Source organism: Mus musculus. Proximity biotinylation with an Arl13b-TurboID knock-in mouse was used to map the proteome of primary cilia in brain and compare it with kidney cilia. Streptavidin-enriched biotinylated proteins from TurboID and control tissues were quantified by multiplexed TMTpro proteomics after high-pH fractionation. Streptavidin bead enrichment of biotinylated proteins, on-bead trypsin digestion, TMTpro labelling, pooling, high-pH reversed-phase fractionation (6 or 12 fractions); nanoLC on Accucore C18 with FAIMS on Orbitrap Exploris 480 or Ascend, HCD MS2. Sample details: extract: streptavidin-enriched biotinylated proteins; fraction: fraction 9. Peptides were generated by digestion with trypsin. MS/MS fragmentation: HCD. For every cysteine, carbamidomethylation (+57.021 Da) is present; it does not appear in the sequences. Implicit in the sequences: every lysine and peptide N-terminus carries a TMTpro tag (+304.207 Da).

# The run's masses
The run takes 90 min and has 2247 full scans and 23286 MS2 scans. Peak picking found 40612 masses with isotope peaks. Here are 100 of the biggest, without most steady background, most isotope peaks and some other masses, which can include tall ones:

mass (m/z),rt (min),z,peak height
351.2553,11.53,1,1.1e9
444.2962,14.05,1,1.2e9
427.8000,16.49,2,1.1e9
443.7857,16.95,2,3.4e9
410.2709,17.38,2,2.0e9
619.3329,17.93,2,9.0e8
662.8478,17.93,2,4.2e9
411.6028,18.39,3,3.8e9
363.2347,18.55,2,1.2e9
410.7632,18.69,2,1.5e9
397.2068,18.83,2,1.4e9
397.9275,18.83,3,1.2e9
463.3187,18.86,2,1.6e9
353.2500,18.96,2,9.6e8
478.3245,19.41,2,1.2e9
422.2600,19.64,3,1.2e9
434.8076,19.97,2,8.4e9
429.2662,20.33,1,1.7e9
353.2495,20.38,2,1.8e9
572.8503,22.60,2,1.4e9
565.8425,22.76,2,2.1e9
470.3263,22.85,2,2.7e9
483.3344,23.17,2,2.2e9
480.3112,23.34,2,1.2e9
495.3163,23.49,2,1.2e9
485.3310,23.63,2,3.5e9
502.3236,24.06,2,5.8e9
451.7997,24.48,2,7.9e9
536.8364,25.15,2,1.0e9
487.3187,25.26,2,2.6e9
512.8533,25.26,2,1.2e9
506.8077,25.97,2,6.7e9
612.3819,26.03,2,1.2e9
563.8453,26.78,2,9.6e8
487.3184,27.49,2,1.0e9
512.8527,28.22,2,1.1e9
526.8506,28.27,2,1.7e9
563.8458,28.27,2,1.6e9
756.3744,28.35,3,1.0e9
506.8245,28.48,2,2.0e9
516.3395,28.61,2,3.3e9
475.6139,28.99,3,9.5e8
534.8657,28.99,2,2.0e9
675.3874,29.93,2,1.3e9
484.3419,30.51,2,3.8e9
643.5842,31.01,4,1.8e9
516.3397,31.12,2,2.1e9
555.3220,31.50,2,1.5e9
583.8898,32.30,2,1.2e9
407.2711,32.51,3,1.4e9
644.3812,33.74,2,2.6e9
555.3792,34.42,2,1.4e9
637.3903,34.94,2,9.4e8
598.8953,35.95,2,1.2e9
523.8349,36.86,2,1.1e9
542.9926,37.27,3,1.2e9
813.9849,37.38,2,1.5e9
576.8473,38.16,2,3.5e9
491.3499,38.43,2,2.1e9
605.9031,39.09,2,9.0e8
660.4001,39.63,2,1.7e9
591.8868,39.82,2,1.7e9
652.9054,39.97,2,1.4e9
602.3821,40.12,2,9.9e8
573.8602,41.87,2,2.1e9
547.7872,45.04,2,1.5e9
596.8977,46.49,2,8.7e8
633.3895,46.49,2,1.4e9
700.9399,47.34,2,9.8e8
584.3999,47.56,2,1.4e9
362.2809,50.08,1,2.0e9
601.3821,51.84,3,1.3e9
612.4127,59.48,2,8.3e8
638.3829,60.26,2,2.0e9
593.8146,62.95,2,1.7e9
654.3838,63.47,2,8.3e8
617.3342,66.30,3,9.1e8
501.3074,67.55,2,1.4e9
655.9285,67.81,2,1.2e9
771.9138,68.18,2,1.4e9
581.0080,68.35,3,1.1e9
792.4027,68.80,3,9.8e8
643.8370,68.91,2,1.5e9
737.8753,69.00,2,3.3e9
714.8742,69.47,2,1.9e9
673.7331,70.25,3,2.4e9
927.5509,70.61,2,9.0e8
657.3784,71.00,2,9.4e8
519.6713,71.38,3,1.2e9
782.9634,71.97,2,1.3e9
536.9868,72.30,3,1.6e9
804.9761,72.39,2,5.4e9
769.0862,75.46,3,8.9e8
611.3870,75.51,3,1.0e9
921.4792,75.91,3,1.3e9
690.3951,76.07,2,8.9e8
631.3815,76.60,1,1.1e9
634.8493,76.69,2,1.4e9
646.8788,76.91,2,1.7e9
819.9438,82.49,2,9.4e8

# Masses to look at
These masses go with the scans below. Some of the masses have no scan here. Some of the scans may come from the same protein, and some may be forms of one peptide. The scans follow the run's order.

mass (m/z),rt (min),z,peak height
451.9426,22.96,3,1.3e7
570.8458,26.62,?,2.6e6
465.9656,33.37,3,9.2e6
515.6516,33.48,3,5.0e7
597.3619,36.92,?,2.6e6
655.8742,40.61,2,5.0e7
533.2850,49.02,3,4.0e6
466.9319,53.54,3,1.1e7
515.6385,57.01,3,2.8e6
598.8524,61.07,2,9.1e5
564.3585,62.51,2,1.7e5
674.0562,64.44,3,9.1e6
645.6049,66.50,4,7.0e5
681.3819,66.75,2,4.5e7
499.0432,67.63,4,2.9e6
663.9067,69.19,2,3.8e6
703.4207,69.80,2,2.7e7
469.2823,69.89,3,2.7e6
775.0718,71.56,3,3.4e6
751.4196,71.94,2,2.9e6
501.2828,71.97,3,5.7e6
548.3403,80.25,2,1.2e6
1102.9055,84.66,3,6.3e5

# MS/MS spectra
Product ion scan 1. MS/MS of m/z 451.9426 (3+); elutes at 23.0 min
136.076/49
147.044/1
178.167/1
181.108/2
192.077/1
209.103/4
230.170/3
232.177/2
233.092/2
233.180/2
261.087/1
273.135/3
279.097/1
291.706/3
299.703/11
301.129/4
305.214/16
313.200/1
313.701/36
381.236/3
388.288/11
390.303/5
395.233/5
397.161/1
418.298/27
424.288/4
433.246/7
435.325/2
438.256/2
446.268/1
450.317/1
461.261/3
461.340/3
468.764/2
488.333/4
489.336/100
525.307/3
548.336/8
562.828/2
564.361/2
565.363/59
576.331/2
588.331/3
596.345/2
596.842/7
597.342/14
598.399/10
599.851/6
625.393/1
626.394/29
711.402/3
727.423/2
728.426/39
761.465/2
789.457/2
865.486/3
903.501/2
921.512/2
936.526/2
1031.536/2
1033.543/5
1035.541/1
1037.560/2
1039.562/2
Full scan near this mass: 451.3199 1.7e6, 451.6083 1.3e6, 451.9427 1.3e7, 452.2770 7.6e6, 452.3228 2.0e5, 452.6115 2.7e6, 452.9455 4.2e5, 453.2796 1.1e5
Interpreted peaks:
565.363: b_2
418.298: b_1
305.214: cleaved tag
548.336: y_3-NH3
395.233: b_4(2+)
390.303: a_1
903.501: b_6
789.457: b_4
936.526: y_6
761.465: a_4
468.764: y_6(2+)
446.268: prec-NH3(3+)
Match: LFHSGGK, probability 55%
Protein: Platelet-activating factor acetylhydrolase IB subunit beta (Pafah1b1, P63005), if the peptide is right

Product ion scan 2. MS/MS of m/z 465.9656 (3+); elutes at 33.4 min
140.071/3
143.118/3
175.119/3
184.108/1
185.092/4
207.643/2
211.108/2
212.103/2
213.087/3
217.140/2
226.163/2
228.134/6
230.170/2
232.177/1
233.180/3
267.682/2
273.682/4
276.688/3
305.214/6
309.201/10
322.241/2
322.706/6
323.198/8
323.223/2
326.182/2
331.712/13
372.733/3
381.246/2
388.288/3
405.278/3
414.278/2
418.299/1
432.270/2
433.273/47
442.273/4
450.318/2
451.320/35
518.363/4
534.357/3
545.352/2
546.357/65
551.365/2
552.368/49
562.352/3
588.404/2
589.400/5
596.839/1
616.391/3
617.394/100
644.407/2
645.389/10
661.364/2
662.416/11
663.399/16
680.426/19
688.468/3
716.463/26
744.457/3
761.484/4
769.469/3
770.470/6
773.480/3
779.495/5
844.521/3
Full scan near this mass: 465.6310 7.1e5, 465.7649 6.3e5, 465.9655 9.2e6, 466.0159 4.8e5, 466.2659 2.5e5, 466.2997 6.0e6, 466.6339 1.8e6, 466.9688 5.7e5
Interpreted peaks:
617.394: b_3
546.357: b_2
552.368: y_2
433.273: b_1
451.320: y_1
716.463: b_4
680.426: y_3
663.399: y_3-NH3
331.712: y_3-H2O(2+)
662.416: y_3-H2O
305.214: cleaved tag
228.134: int VQ
589.400: a_3
779.495: y_4
518.363: a_2
761.484: y_4-H2O
688.468: a_4
405.278: a_1
276.688: y_2(2+)
534.357: y_2-H2O
844.521: b_5
267.682: y_2-H2O(2+)
226.163: y_1(2+)
381.246: y_4-H2O(2+)
Match: QLAVQTK, probability 99%
Protein: AP-2 complex subunit alpha-1 (Ap2a1, P17426)

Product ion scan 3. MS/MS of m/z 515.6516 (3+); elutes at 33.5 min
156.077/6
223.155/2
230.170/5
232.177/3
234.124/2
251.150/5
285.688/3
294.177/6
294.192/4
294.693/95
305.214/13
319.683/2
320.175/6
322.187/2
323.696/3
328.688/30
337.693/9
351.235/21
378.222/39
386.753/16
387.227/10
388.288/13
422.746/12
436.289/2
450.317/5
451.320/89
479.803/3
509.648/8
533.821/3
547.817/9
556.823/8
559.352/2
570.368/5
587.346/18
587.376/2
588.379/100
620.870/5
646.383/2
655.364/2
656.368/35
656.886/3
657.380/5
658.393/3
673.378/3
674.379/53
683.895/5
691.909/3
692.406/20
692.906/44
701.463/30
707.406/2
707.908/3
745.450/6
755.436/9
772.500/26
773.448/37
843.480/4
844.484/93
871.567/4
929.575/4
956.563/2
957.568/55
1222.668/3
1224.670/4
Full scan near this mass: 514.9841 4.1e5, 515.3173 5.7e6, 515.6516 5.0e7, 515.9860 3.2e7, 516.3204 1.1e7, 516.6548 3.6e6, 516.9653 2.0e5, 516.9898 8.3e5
Interpreted peaks:
588.379: y_2
294.693: y_2(2+)
844.484: b_6
451.320: y_1
957.568: b_7
674.379: b_4
773.448: b_5
656.368: b_4-H2O
701.463: y_3
772.500: y_4
351.235: y_3(2+)
587.346: b_3
386.753: y_4(2+)
305.214: cleaved tag
547.817: b_8(2+)
755.436: b_5-H2O
509.648: prec-H2O(3+)
745.450: a_5
570.368: y_2-H2O
251.150: int LH
929.575: a_7
871.567: y_5
479.803: y_6(2+)
322.187: int ALH
436.289: y_5(2+)
223.155: int LH-CO
646.383: a_4
559.352: a_3
Match: PNASVALHK, probability 99%
Protein: 26S proteasome regulatory subunit 6B (Psmc4, P54775)

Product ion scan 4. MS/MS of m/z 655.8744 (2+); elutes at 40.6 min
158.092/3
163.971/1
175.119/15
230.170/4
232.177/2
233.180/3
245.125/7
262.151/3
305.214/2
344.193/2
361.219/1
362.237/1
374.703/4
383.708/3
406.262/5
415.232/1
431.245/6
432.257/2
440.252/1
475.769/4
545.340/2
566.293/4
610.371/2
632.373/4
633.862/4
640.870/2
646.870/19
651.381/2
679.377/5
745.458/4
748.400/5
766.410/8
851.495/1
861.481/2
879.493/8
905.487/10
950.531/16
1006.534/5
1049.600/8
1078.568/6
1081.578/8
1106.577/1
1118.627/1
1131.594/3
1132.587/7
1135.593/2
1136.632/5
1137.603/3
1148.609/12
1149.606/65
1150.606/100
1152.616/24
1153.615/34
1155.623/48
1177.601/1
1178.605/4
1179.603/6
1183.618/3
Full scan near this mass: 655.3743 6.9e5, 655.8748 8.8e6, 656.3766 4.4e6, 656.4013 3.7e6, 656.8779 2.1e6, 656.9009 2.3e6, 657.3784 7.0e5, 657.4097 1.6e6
Interpreted peaks:
646.870: prec-H2O(2+)
950.531: b_6
175.119: y_1
905.487: y_8
766.410: b_4
1049.600: b_7
879.493: b_5
245.125: y_2-NH3
1136.632: b_8
406.262: b_1
748.400: b_4-H2O
679.377: b_3
632.373: y_6
566.293: b_2
745.458: y_7
158.092: y_1-NH3
262.151: y_2
432.257: y_4
344.193: y_3-NH3
861.481: b_5-H2O
545.340: y_5
305.214: cleaved tag
651.381: a_3
361.219: y_3
415.232: y_4-NH3
851.495: a_5
1118.627: b_8-H2O
Match: TCISLAVSR, probability 99%
Protein: AP-2 complex subunit alpha-1 (Ap2a1, P17426)

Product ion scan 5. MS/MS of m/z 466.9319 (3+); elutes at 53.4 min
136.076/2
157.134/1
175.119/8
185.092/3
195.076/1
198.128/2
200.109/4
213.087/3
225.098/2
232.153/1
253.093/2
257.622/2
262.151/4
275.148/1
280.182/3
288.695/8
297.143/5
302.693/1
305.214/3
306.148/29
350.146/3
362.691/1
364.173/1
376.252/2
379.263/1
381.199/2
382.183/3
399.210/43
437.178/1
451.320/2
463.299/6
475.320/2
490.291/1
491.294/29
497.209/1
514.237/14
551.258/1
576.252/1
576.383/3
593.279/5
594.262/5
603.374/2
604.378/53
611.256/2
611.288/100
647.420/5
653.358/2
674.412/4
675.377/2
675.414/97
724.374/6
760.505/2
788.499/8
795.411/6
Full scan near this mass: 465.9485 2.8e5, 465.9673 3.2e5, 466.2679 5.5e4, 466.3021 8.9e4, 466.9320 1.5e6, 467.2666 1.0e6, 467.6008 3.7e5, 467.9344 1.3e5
Interpreted peaks:
611.288: y_5
675.414: b_3
604.378: b_2
399.210: y_3
306.148: y_5(2+)
491.294: b_1
514.237: y_4
175.119: y_1
788.499: b_4
724.374: y_6
463.299: a_1
795.411: y_7
647.420: a_3
594.262: y_5-NH3
593.279: y_5-H2O
297.143: y_5-H2O(2+)
262.151: y_2
200.109: y_3(2+)
305.214: cleaved tag
576.383: a_2
185.092: int PD-CO
213.087: int PD
350.146: int PDH
382.183: y_3-NH3
381.199: y_3-H2O
225.098: int HS
760.505: a_4
253.093: int DH
257.622: y_4(2+)
497.209: y_4-NH3
362.691: y_6(2+)
437.178: int PDHS
Match: WLAIPDHSR, probability 99%
Protein: Enoyl-CoA delta isomerase 1, mitochondrial (Eci1, P42125)

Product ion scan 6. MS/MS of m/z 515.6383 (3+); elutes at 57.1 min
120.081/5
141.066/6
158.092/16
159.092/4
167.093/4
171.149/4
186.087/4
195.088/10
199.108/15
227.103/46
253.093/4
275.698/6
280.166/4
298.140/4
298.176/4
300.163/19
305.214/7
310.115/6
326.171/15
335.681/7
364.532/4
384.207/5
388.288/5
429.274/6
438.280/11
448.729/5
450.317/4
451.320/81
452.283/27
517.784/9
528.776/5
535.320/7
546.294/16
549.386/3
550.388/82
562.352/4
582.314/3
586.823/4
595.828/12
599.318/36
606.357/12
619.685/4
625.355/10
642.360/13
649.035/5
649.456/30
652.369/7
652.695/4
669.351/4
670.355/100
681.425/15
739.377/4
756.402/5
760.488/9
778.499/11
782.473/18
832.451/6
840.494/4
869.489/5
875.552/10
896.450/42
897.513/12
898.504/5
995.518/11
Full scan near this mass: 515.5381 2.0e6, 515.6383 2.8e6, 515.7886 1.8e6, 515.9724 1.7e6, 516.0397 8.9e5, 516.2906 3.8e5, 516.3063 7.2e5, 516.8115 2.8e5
Interpreted peaks:
670.355: b_3
550.388: y_2
451.320: y_1
227.103: int PE
896.450: b_5
599.318: b_2
649.456: y_3
452.283: b_1
326.171: int PEV
199.108: int PE-CO
642.360: a_3
606.357: b_3-CH4SO
778.499: y_4
995.518: b_6
438.280: y_5(2+)
875.552: y_5
760.488: y_4-H2O
305.214: cleaved tag
535.320: b_2-CH4SO
429.274: y_5-H2O(2+)
832.451: b_5-CH4SO
275.698: y_2(2+)
120.081: imm. F
298.140: int APE
Match: FM(ox)APEVVK, probability 99%
Protein: Peripheral plasma membrane protein CASK (Cask, O70589)

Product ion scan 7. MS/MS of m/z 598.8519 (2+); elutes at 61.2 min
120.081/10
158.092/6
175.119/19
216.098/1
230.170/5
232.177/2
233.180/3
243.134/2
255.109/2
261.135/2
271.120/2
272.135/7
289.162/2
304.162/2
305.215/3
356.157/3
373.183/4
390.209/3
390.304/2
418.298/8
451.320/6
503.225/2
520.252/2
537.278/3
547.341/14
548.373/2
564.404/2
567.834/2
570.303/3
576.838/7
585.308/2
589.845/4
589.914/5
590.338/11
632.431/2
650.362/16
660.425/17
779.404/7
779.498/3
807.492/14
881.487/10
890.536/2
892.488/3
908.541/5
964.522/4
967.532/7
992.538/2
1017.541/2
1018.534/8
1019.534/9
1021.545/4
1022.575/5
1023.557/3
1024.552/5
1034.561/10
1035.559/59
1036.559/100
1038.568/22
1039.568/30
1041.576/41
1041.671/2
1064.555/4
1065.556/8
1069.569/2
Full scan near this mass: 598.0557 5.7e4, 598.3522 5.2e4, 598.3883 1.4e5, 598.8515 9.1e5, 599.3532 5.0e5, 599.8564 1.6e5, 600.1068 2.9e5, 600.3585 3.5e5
Interpreted peaks:
175.119: y_1
660.425: b_3
650.362: y_5
547.341: b_2
807.492: b_4
590.338: prec-NH3(2+)
120.081: imm. F
418.298: b_1
779.404: y_6
272.135: y_2-NH3
158.092: y_1-NH3
908.541: b_5
1022.575: b_6
373.183: y_3-NH3
589.845: prec-H2O(2+)
305.215: cleaved tag
390.209: y_3
779.498: a_4
537.278: y_4
890.536: b_5-H2O
390.304: a_1
289.162: y_2
632.431: a_3
520.252: y_4-NH3
Match: LELFTNR, probability 99%
Protein: Cohesin subunit SA-1 (Stag1, Q9D3E6)

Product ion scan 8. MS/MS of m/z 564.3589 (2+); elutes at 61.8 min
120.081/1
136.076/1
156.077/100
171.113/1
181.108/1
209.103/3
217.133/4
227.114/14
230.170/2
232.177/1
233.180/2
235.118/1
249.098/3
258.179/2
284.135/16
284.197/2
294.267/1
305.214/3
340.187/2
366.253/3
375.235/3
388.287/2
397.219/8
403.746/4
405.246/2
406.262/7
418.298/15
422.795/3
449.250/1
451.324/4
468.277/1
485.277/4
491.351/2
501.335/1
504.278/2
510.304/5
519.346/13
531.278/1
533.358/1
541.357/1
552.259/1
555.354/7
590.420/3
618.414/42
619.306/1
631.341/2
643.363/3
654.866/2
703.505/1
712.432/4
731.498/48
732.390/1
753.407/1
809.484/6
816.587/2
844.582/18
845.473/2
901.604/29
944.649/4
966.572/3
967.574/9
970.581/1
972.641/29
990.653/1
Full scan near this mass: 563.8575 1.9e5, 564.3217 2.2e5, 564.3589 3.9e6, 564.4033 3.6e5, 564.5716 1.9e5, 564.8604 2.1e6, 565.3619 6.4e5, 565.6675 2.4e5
Interpreted peaks:
156.077: y_1
731.498: b_4
618.414: b_3
972.641: b_7
901.604: b_6
844.582: b_5
284.135: y_3
227.114: y_2
519.346: b_2
397.219: y_4
406.262: b_1
555.354: prec-H2O(2+)
510.304: y_5
944.649: a_7
209.103: y_2-H2O
305.214: cleaved tag
590.420: a_3
816.587: a_5
491.351: a_2
284.197: int LLG
703.505: a_4
501.335: b_2-H2O
171.113: int LG
Match: TLVLLGAH, probability 99%
Protein: Peripheral plasma membrane protein CASK (Cask, O70589)

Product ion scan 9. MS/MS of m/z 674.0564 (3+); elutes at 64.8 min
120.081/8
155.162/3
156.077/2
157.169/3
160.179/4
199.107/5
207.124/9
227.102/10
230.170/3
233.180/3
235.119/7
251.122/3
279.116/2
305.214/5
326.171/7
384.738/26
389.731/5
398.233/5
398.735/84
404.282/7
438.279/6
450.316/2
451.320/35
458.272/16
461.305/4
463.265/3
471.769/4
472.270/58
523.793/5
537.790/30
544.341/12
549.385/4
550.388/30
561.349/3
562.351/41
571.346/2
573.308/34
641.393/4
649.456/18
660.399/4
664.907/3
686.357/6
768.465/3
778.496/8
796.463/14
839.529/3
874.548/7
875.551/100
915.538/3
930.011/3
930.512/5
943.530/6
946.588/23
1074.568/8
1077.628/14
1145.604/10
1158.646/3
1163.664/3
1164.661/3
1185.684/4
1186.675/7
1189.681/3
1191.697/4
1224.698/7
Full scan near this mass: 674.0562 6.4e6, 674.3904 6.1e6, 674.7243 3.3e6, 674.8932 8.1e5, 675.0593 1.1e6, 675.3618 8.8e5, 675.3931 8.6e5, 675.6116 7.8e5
Against scan 6, this peptide measures about 475.25 Da heavier. Shared peaks include that scan's y_1, y_2, y_3, y_4, y_5 and y_5(2+). Shifted by that mass: scan 6's b_2 to 1074.568 (b_7 here), b_3 to 1145.604 (b_8 here).
Interpreted peaks:
875.551: y_5
398.735: b_5(2+)
472.270: b_6(2+)
562.351: b_3
451.320: y_1
573.308: b_8(2+)
537.790: b_7(2+)
550.388: y_2
946.588: y_6
649.456: y_3
1077.628: y_7
796.463: b_5
544.341: b_3-H2O
1145.604: b_8
227.102: int PE
207.124: int PH-CO
1074.568: b_7
778.496: y_4
120.081: imm. F
326.171: int PEV
1224.698: y_8
235.119: int PH
404.282: b_1
438.279: y_5(2+)
943.530: b_6
686.357: b_10(2+)
305.214: cleaved tag
389.731: b_5-H2O(2+)
199.107: int TP
641.393: b_4-H2O
461.305: b_2
915.538: a_6
768.465: a_5
251.122: int FM-CO
463.265: b_6-H2O(2+)
279.116: int FM
Match: VGTPHFMAPEVVK, probability 99%
Protein: Peripheral plasma membrane protein CASK (Cask, O70589)

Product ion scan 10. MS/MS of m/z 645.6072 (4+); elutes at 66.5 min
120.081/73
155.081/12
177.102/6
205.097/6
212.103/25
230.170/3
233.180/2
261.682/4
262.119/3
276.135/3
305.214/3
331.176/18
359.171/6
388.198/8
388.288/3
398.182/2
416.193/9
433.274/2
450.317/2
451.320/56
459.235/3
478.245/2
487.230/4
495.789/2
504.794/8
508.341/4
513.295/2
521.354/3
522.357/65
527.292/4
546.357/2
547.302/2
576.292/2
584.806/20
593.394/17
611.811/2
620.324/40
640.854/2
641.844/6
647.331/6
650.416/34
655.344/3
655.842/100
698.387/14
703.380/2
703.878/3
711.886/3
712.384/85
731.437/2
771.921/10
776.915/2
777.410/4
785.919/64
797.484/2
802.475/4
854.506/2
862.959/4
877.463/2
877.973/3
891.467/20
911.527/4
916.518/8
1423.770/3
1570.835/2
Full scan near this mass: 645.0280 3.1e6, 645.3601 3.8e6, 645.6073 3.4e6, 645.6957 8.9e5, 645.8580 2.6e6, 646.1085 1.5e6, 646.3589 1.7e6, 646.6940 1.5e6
Interpreted peaks: none made
Match: unidentified

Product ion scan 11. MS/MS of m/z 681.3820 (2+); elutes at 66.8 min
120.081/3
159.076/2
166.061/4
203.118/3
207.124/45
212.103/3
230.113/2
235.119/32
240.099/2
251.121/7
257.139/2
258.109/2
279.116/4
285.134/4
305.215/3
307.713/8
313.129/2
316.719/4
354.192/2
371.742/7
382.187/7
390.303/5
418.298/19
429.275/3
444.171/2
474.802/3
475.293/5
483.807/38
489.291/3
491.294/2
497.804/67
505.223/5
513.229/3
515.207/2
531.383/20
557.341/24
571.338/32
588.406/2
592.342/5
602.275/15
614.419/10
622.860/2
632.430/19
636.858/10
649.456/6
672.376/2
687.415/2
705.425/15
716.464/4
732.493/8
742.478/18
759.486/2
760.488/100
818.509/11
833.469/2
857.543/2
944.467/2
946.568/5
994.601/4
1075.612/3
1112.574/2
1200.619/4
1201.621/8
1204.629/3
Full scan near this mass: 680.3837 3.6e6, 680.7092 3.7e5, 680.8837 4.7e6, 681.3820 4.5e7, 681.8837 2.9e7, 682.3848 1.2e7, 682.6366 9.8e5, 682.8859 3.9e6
Interpreted peaks:
760.488: b_4
497.804: b_6(2+)
207.124: int PH-CO
571.338: b_7(2+)
235.119: int PH
531.383: b_2
632.430: b_3
418.298: b_1
742.478: b_4-H2O
602.275: y_5
614.419: b_3-H2O
636.858: b_8(2+)
732.493: a_4
382.187: int PHF
251.121: int FM-CO
505.223: y_4
390.303: a_1
994.601: b_6
279.116: int FM
285.134: int HF
305.215: cleaved tag
120.081: imm. F
212.103: int TQ-H2O
513.229: int PHFM
489.291: b_6-NH3(2+)
672.376: prec-H2O(2+)
257.139: int HF-CO
857.543: b_5
230.113: int TQ
944.467: y_8
Match: ILTQPHFMA, probability 99%
Protein: Peripheral plasma membrane protein CASK (Cask, O70589)

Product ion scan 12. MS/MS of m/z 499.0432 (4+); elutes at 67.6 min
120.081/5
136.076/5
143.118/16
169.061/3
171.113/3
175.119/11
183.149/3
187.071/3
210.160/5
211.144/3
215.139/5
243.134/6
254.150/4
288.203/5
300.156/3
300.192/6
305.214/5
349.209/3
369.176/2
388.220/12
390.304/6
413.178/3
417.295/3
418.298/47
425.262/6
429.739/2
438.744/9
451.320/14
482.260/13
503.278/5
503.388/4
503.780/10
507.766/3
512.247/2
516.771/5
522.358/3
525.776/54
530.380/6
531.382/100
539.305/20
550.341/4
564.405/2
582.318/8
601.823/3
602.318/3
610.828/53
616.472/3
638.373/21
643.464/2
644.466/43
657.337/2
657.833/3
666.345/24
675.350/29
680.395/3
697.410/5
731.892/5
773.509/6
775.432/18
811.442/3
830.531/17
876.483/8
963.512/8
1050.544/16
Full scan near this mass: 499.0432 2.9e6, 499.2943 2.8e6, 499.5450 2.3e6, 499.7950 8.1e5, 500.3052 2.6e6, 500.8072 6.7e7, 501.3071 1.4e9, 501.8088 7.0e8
Interpreted peaks:
531.382: b_2
525.776: y_9(2+)
610.828: y_11(2+)
418.298: b_1
644.466: b_3
675.350: y_12(2+)
666.345: y_12-H2O(2+)
638.373: y_5
539.305: y_4
775.432: y_6
830.531: b_5
143.118: int GI-CO
1050.544: y_9
482.260: y_8(2+)
388.220: y_6(2+)
175.119: y_1
438.744: y_7(2+)
963.512: y_8
582.318: y_10(2+)
876.483: y_7
243.134: int LE
773.509: b_4
425.262: y_3
390.304: a_1
305.214: cleaved tag
288.203: y_2
215.139: int LE-CO
516.771: y_9-H2O(2+)
731.892: y_13(2+)
503.388: a_2
602.318: y_11-NH3(2+)
187.071: int EG
601.823: y_11-H2O(2+)
616.472: a_3
171.113: int GI
169.061: int EG-H2O
300.156: int LEG
413.178: int SSTH
429.739: y_7-H2O(2+)
Match: LLLEGISSTHVNHLR, probability 99%
Protein: Endophilin-B2 (Sh3glb2, Q8R3V5)

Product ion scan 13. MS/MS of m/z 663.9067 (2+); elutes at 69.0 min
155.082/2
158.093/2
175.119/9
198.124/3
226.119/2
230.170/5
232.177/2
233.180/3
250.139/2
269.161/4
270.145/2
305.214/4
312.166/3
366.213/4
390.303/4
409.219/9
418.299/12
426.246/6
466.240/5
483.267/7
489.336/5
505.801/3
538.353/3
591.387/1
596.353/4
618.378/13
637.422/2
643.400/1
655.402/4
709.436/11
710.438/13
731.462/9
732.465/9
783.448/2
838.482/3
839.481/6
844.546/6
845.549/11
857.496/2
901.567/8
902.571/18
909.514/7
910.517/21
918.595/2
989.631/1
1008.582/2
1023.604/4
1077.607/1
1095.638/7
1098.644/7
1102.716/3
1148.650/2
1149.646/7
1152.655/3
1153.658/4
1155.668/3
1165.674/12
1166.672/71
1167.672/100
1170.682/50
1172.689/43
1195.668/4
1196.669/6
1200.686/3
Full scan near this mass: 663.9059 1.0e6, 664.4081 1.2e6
Interpreted peaks:
618.378: b_3
418.299: b_1
709.436: y_7
175.119: y_1
409.219: y_4-NH3
731.462: b_4
901.567: b_6
909.514: y_9
483.267: y_5
426.246: y_4
844.546: b_5
489.336: b_2
466.240: y_5-NH3
305.214: cleaved tag
390.303: a_1
596.353: y_6
312.166: y_3-NH3
838.482: y_8
158.093: y_1-NH3
Match: LAELLGPPGR, probability 99%
Protein: UMP-CMP kinase 2, mitochondrial (Cmpk2, Q3U5Q7)

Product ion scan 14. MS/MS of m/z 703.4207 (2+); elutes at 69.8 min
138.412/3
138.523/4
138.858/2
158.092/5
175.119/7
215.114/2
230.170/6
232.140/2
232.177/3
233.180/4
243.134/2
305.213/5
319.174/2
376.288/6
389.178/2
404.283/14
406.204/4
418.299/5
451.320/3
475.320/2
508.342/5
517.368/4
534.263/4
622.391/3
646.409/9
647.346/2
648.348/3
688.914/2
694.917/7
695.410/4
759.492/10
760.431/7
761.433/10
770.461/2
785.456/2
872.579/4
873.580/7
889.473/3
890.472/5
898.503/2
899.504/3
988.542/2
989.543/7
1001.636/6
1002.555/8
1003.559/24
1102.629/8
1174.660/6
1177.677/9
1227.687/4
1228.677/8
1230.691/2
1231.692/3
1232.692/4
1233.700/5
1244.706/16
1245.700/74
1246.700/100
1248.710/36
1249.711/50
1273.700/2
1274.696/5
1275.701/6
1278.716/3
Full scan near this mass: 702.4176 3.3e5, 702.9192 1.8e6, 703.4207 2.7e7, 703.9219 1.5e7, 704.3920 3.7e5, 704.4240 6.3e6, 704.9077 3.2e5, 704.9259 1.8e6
Interpreted peaks:
404.283: b_1
759.492: b_4
646.409: b_3
1002.555: y_9
175.119: y_1
760.431: y_7
376.288: a_1
305.213: cleaved tag
158.092: y_1-NH3
872.579: b_5
534.263: y_5
517.368: b_2
406.204: y_4
889.473: y_8
389.178: y_4-NH3
647.346: y_6
232.140: y_2
215.114: y_2-NH3
319.174: y_3
Match: VLELIQSSGR, probability 99%
Protein: UMP-CMP kinase 2, mitochondrial (Cmpk2, Q3U5Q7)

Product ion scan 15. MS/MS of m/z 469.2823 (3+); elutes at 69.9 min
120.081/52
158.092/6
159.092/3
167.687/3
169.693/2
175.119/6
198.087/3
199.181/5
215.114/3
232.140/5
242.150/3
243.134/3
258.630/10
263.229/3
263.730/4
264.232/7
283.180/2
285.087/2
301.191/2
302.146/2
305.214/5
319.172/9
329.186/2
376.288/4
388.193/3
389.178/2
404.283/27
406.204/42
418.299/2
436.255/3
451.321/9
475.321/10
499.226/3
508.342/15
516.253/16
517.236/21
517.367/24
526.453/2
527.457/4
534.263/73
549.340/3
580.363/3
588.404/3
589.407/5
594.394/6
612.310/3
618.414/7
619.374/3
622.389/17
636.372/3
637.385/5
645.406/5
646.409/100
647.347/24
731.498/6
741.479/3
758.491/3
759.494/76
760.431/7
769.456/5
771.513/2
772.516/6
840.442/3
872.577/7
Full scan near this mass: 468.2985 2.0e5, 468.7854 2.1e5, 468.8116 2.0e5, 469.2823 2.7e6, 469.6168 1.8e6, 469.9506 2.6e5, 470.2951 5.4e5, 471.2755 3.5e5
Same neutral mass as scan 14, at another charge and at about the same time. Recurring here: scan 14's b_5, y_1, y_2, y_3, y_4, y_5, y_6 and y_7.
Interpreted peaks:
646.409: b_3
759.494: b_4
534.263: y_5
406.204: y_4
404.283: b_1
647.347: y_6
517.367: b_2
517.236: y_5-NH3
516.253: y_5-H2O
258.630: y_5-H2O(2+)
319.172: y_3
760.431: y_7
872.577: b_5
618.414: a_3
731.498: a_4
175.119: y_1
158.092: y_1-NH3
232.140: y_2
305.214: cleaved tag
376.288: a_1
242.150: int IQ
388.193: y_4-H2O
215.114: y_2-NH3
741.479: b_4-H2O
243.134: int LE
302.146: y_3-NH3
389.178: y_4-NH3
Match: VLELIQSSGR, probability 99%
Protein: UMP-CMP kinase 2, mitochondrial (Cmpk2, Q3U5Q7)

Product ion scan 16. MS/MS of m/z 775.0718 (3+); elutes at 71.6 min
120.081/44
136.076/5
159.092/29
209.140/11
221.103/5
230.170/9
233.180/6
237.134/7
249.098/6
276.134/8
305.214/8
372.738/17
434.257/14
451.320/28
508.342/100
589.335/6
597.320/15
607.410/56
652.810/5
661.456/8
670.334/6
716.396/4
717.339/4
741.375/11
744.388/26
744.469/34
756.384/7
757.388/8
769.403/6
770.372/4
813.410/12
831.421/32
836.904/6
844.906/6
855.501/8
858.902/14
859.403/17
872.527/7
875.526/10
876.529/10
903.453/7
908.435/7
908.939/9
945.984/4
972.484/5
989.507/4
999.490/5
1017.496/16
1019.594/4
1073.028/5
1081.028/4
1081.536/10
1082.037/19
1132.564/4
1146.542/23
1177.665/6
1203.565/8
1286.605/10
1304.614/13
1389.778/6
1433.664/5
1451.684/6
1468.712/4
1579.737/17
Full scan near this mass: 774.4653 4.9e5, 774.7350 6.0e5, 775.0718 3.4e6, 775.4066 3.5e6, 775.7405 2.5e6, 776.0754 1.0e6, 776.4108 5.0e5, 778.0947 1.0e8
Interpreted peaks:
508.342: y_2
607.410: y_3
120.081: imm. F
744.469: y_4
831.421: b_4
159.092: imm. W
451.320: y_1
744.388: b_3
1146.542: b_6
372.738: y_4(2+)
859.403: b_11(2+)+i
1579.737: b_10
1017.496: b_5
597.320: b_2
434.257: b_1
858.902: b_11(2+)
1304.614: b_8
813.410: b_4-H2O
209.140: int HV-CO
1286.605: b_8-H2O
908.939: b_12(2+)+i
276.134: int FQ
855.501: y_5-NH3
1203.565: b_7
305.214: cleaved tag
908.435: b_12(2+)
872.527: y_5
237.134: int HV
1451.684: b_9
769.403: prec-NH3(3+)
1177.665: y_8
589.335: y_8(2+)
999.490: b_5-H2O
1433.664: b_9-H2O
136.076: imm. Y
1019.594: y_6
716.396: a_3
989.507: a_5
Match: EYFSWEGTFQHVGK, probability 99%
Protein: Elongation factor 1-gamma (Eef1g, Q9D8N0)

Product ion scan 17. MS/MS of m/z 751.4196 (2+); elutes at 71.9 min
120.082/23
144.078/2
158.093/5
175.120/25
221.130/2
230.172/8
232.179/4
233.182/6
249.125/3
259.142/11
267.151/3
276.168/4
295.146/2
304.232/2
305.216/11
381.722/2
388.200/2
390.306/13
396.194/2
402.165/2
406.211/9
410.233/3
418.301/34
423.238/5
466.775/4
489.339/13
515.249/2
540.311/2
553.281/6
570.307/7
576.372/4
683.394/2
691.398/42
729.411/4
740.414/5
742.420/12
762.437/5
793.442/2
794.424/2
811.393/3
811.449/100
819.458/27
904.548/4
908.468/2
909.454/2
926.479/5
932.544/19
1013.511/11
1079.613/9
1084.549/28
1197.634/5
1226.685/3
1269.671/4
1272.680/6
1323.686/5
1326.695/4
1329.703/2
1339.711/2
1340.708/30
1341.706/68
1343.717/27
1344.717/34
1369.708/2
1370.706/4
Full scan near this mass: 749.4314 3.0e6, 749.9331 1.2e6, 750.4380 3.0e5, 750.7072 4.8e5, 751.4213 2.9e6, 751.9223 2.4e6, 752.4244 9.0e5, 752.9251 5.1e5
Interpreted peaks:
811.449: y_7
691.398: b_4
418.301: b_1
1084.549: y_10
819.458: b_6
175.120: y_1
120.082: imm. F
932.544: b_7
390.306: a_1
489.339: b_2
742.420: prec-H2O(2+)
305.216: cleaved tag
1013.511: y_9
259.142: y_2-NH3
1079.613: b_8
406.211: y_3-NH3
570.307: y_4
553.281: y_4-NH3
740.414: y_6
158.093: y_1-NH3
926.479: y_8
762.437: b_5
423.238: y_3
276.168: y_2
576.372: b_3
904.548: a_7
267.151: int FF-CO
249.125: int FT
1226.685: b_9
295.146: int FF
221.130: int FT-CO
909.454: y_8-NH3
683.394: y_5
396.194: int FFT
908.468: y_8-H2O
794.424: y_7-NH3
793.442: y_7-H2O
Match: LASDAGIFFTR, probability 99%
Protein: Endophilin-B2 (Sh3glb2, Q8R3V5)

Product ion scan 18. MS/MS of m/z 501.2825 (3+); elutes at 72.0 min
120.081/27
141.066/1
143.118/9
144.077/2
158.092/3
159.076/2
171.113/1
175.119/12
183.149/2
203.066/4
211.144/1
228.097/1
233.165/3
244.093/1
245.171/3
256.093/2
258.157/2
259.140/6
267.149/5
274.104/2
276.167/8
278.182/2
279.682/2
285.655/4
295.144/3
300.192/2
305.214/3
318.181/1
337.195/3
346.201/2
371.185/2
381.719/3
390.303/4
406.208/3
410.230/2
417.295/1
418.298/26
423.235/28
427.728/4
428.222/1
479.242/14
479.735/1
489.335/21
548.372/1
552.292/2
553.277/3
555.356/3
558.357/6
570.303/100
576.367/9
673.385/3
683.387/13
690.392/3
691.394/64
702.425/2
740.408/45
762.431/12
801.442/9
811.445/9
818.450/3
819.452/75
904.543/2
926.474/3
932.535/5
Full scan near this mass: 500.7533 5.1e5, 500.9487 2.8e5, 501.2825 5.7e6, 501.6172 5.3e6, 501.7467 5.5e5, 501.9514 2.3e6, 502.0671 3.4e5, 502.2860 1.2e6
Same neutral mass as scan 17, in a different charge state and at about the same time. Recurring here: that scan's y_1, y_2, y_3, y_4, y_5, y_6, y_7 and y_8.
Interpreted peaks:
570.303: y_4
819.452: b_6
691.394: b_4
740.408: y_6
423.235: y_3
120.081: imm. F
418.298: b_1
489.335: b_2
683.387: y_5
175.119: y_1
762.431: b_5
801.442: b_6-H2O
143.118: int GI-CO
811.445: y_7
576.367: b_3
276.167: y_2
259.140: y_2-NH3
558.357: b_3-H2O
932.535: b_7
267.149: int FF-CO
285.655: y_4(2+)
203.066: int SD
390.303: a_1
553.277: y_4-NH3
158.092: y_1-NH3
406.208: y_3-NH3
926.474: y_8
305.214: cleaved tag
673.385: b_4-H2O
295.144: int FF
256.093: int ASD-H2O
159.076: int AS
258.157: y_2-H2O
904.543: a_7
552.292: y_4-H2O
274.104: int ASD
318.181: int GIF
141.066: int AS-H2O
548.372: a_3
171.113: int GI
244.093: int DAG
Match: LASDAGIFFTR, probability 99%
Protein: Endophilin-B2 (Sh3glb2, Q8R3V5)

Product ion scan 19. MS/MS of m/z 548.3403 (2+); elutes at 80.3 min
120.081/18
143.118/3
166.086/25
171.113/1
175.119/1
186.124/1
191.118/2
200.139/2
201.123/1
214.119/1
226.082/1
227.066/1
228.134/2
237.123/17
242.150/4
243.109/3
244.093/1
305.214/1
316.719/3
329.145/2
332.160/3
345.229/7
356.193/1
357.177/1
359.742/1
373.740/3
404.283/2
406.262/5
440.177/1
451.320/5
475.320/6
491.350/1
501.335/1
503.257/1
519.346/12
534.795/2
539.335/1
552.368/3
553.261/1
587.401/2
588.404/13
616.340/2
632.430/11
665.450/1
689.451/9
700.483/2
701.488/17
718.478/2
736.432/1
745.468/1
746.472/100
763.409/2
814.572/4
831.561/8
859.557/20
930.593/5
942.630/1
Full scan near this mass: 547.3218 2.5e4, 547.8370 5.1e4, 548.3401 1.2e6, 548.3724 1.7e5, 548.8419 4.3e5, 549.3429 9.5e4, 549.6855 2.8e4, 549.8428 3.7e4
Interpreted peaks:
746.472: b_5
166.086: y_1
859.557: b_6
120.081: imm. F
237.123: y_2
519.346: b_2
632.430: b_3
689.451: b_4
831.561: a_6
406.262: b_1
930.593: b_7
242.150: int GIA
143.118: int LG-CO
228.134: int LGG
718.478: a_5
501.335: b_2-H2O
305.214: cleaved tag
491.350: a_2
539.335: prec-H2O(2+)
171.113: int LG
Match: TILGGIAF, probability 50%; alternatively TLLGGLAF, probability 50%
These differ only by I and L, which have the same mass.
Protein: E3 ubiquitin-protein ligase MARCHF5 (Marchf5, Q3KNM2) (or a close relative)

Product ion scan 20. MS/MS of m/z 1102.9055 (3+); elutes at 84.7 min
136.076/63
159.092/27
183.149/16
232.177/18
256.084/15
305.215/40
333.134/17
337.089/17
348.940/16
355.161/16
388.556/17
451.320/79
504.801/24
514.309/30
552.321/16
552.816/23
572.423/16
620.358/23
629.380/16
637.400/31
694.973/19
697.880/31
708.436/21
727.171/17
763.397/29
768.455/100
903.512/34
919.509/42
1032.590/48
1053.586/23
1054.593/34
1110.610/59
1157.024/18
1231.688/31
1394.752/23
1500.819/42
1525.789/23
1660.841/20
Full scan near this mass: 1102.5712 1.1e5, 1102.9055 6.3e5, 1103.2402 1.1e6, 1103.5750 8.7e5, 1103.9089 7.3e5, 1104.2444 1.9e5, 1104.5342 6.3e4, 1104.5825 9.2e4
Interpreted peaks:
768.455: y_4
451.320: y_1
136.076: imm. Y
1110.610: y_8
1032.590: b_7
919.509: b_6
305.215: cleaved tag
1231.688: b_9
1525.789: b_11
1053.586: y_7
620.358: b_3
1394.752: b_10
Match: VTN(deam)GELLAQYMAEAASELGPSTPYGK, probability 85%
Protein: Endophilin-B2 (Sh3glb2, Q8R3V5)

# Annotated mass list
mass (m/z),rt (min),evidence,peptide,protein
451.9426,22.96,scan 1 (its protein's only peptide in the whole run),LFHSGGK (uncertain),"Pafah1b1, if the peptide is right (rests on one peptide)"
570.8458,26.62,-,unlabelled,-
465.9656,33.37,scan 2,QLAVQTK,Ap2a1
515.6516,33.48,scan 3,PNASVALHK,Psmc4
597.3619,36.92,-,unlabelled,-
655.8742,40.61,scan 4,TCISLAVSR,Ap2a1
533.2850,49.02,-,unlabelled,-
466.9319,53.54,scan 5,WLAIPDHSR,Eci1
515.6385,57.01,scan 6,FM(ox)APEVVK,Cask
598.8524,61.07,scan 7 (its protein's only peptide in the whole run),LELFTNR,Stag1 (rests on one peptide)
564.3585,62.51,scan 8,TLVLLGAH,Cask
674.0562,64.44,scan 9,VGTPHFMAPEVVK,Cask
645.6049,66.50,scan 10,unlabelled,-
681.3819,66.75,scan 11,ILTQPHFMA,Cask
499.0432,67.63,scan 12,LLLEGISSTHVNHLR,Sh3glb2
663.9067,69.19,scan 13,LAELLGPPGR,Cmpk2
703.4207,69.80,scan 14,VLELIQSSGR,Cmpk2
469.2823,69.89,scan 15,VLELIQSSGR,Cmpk2
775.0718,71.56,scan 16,EYFSWEGTFQHVGK,Eef1g
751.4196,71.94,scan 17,LASDAGIFFTR,Sh3glb2
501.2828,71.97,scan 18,LASDAGIFFTR,Sh3glb2
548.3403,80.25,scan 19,TILGGIAF (I or L uncertain),Marchf5 (or a close relative)
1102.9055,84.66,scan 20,VTN(deam)GELLAQYMAEAASELGPSTPYGK,Sh3glb2

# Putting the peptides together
- Scans 2 and 4: 2 peptides of AP-2 complex subunit alpha-1 (Ap2a1, P17426). These scans cover residues 224-232 and 804-810 of its 977 residues.
- Scans 6, 8, 9 and 11: 4 peptides of Peripheral plasma membrane protein CASK (Cask, O70589). These scans cover residues 180-192, 431-439 and 741-748 of its 926 residues.
- Scans 12, 17, 18 and 20: 3 peptides of Endophilin-B2 (Sh3glb2, Q8R3V5). These scans cover residues 8-18, 88-113 and 237-251 of its 400 residues.
- Scans 13, 14 and 15: 2 peptides of UMP-CMP kinase 2, mitochondrial (Cmpk2, Q3U5Q7). These scans cover residues 62-71 and 438-447 of its 447 residues.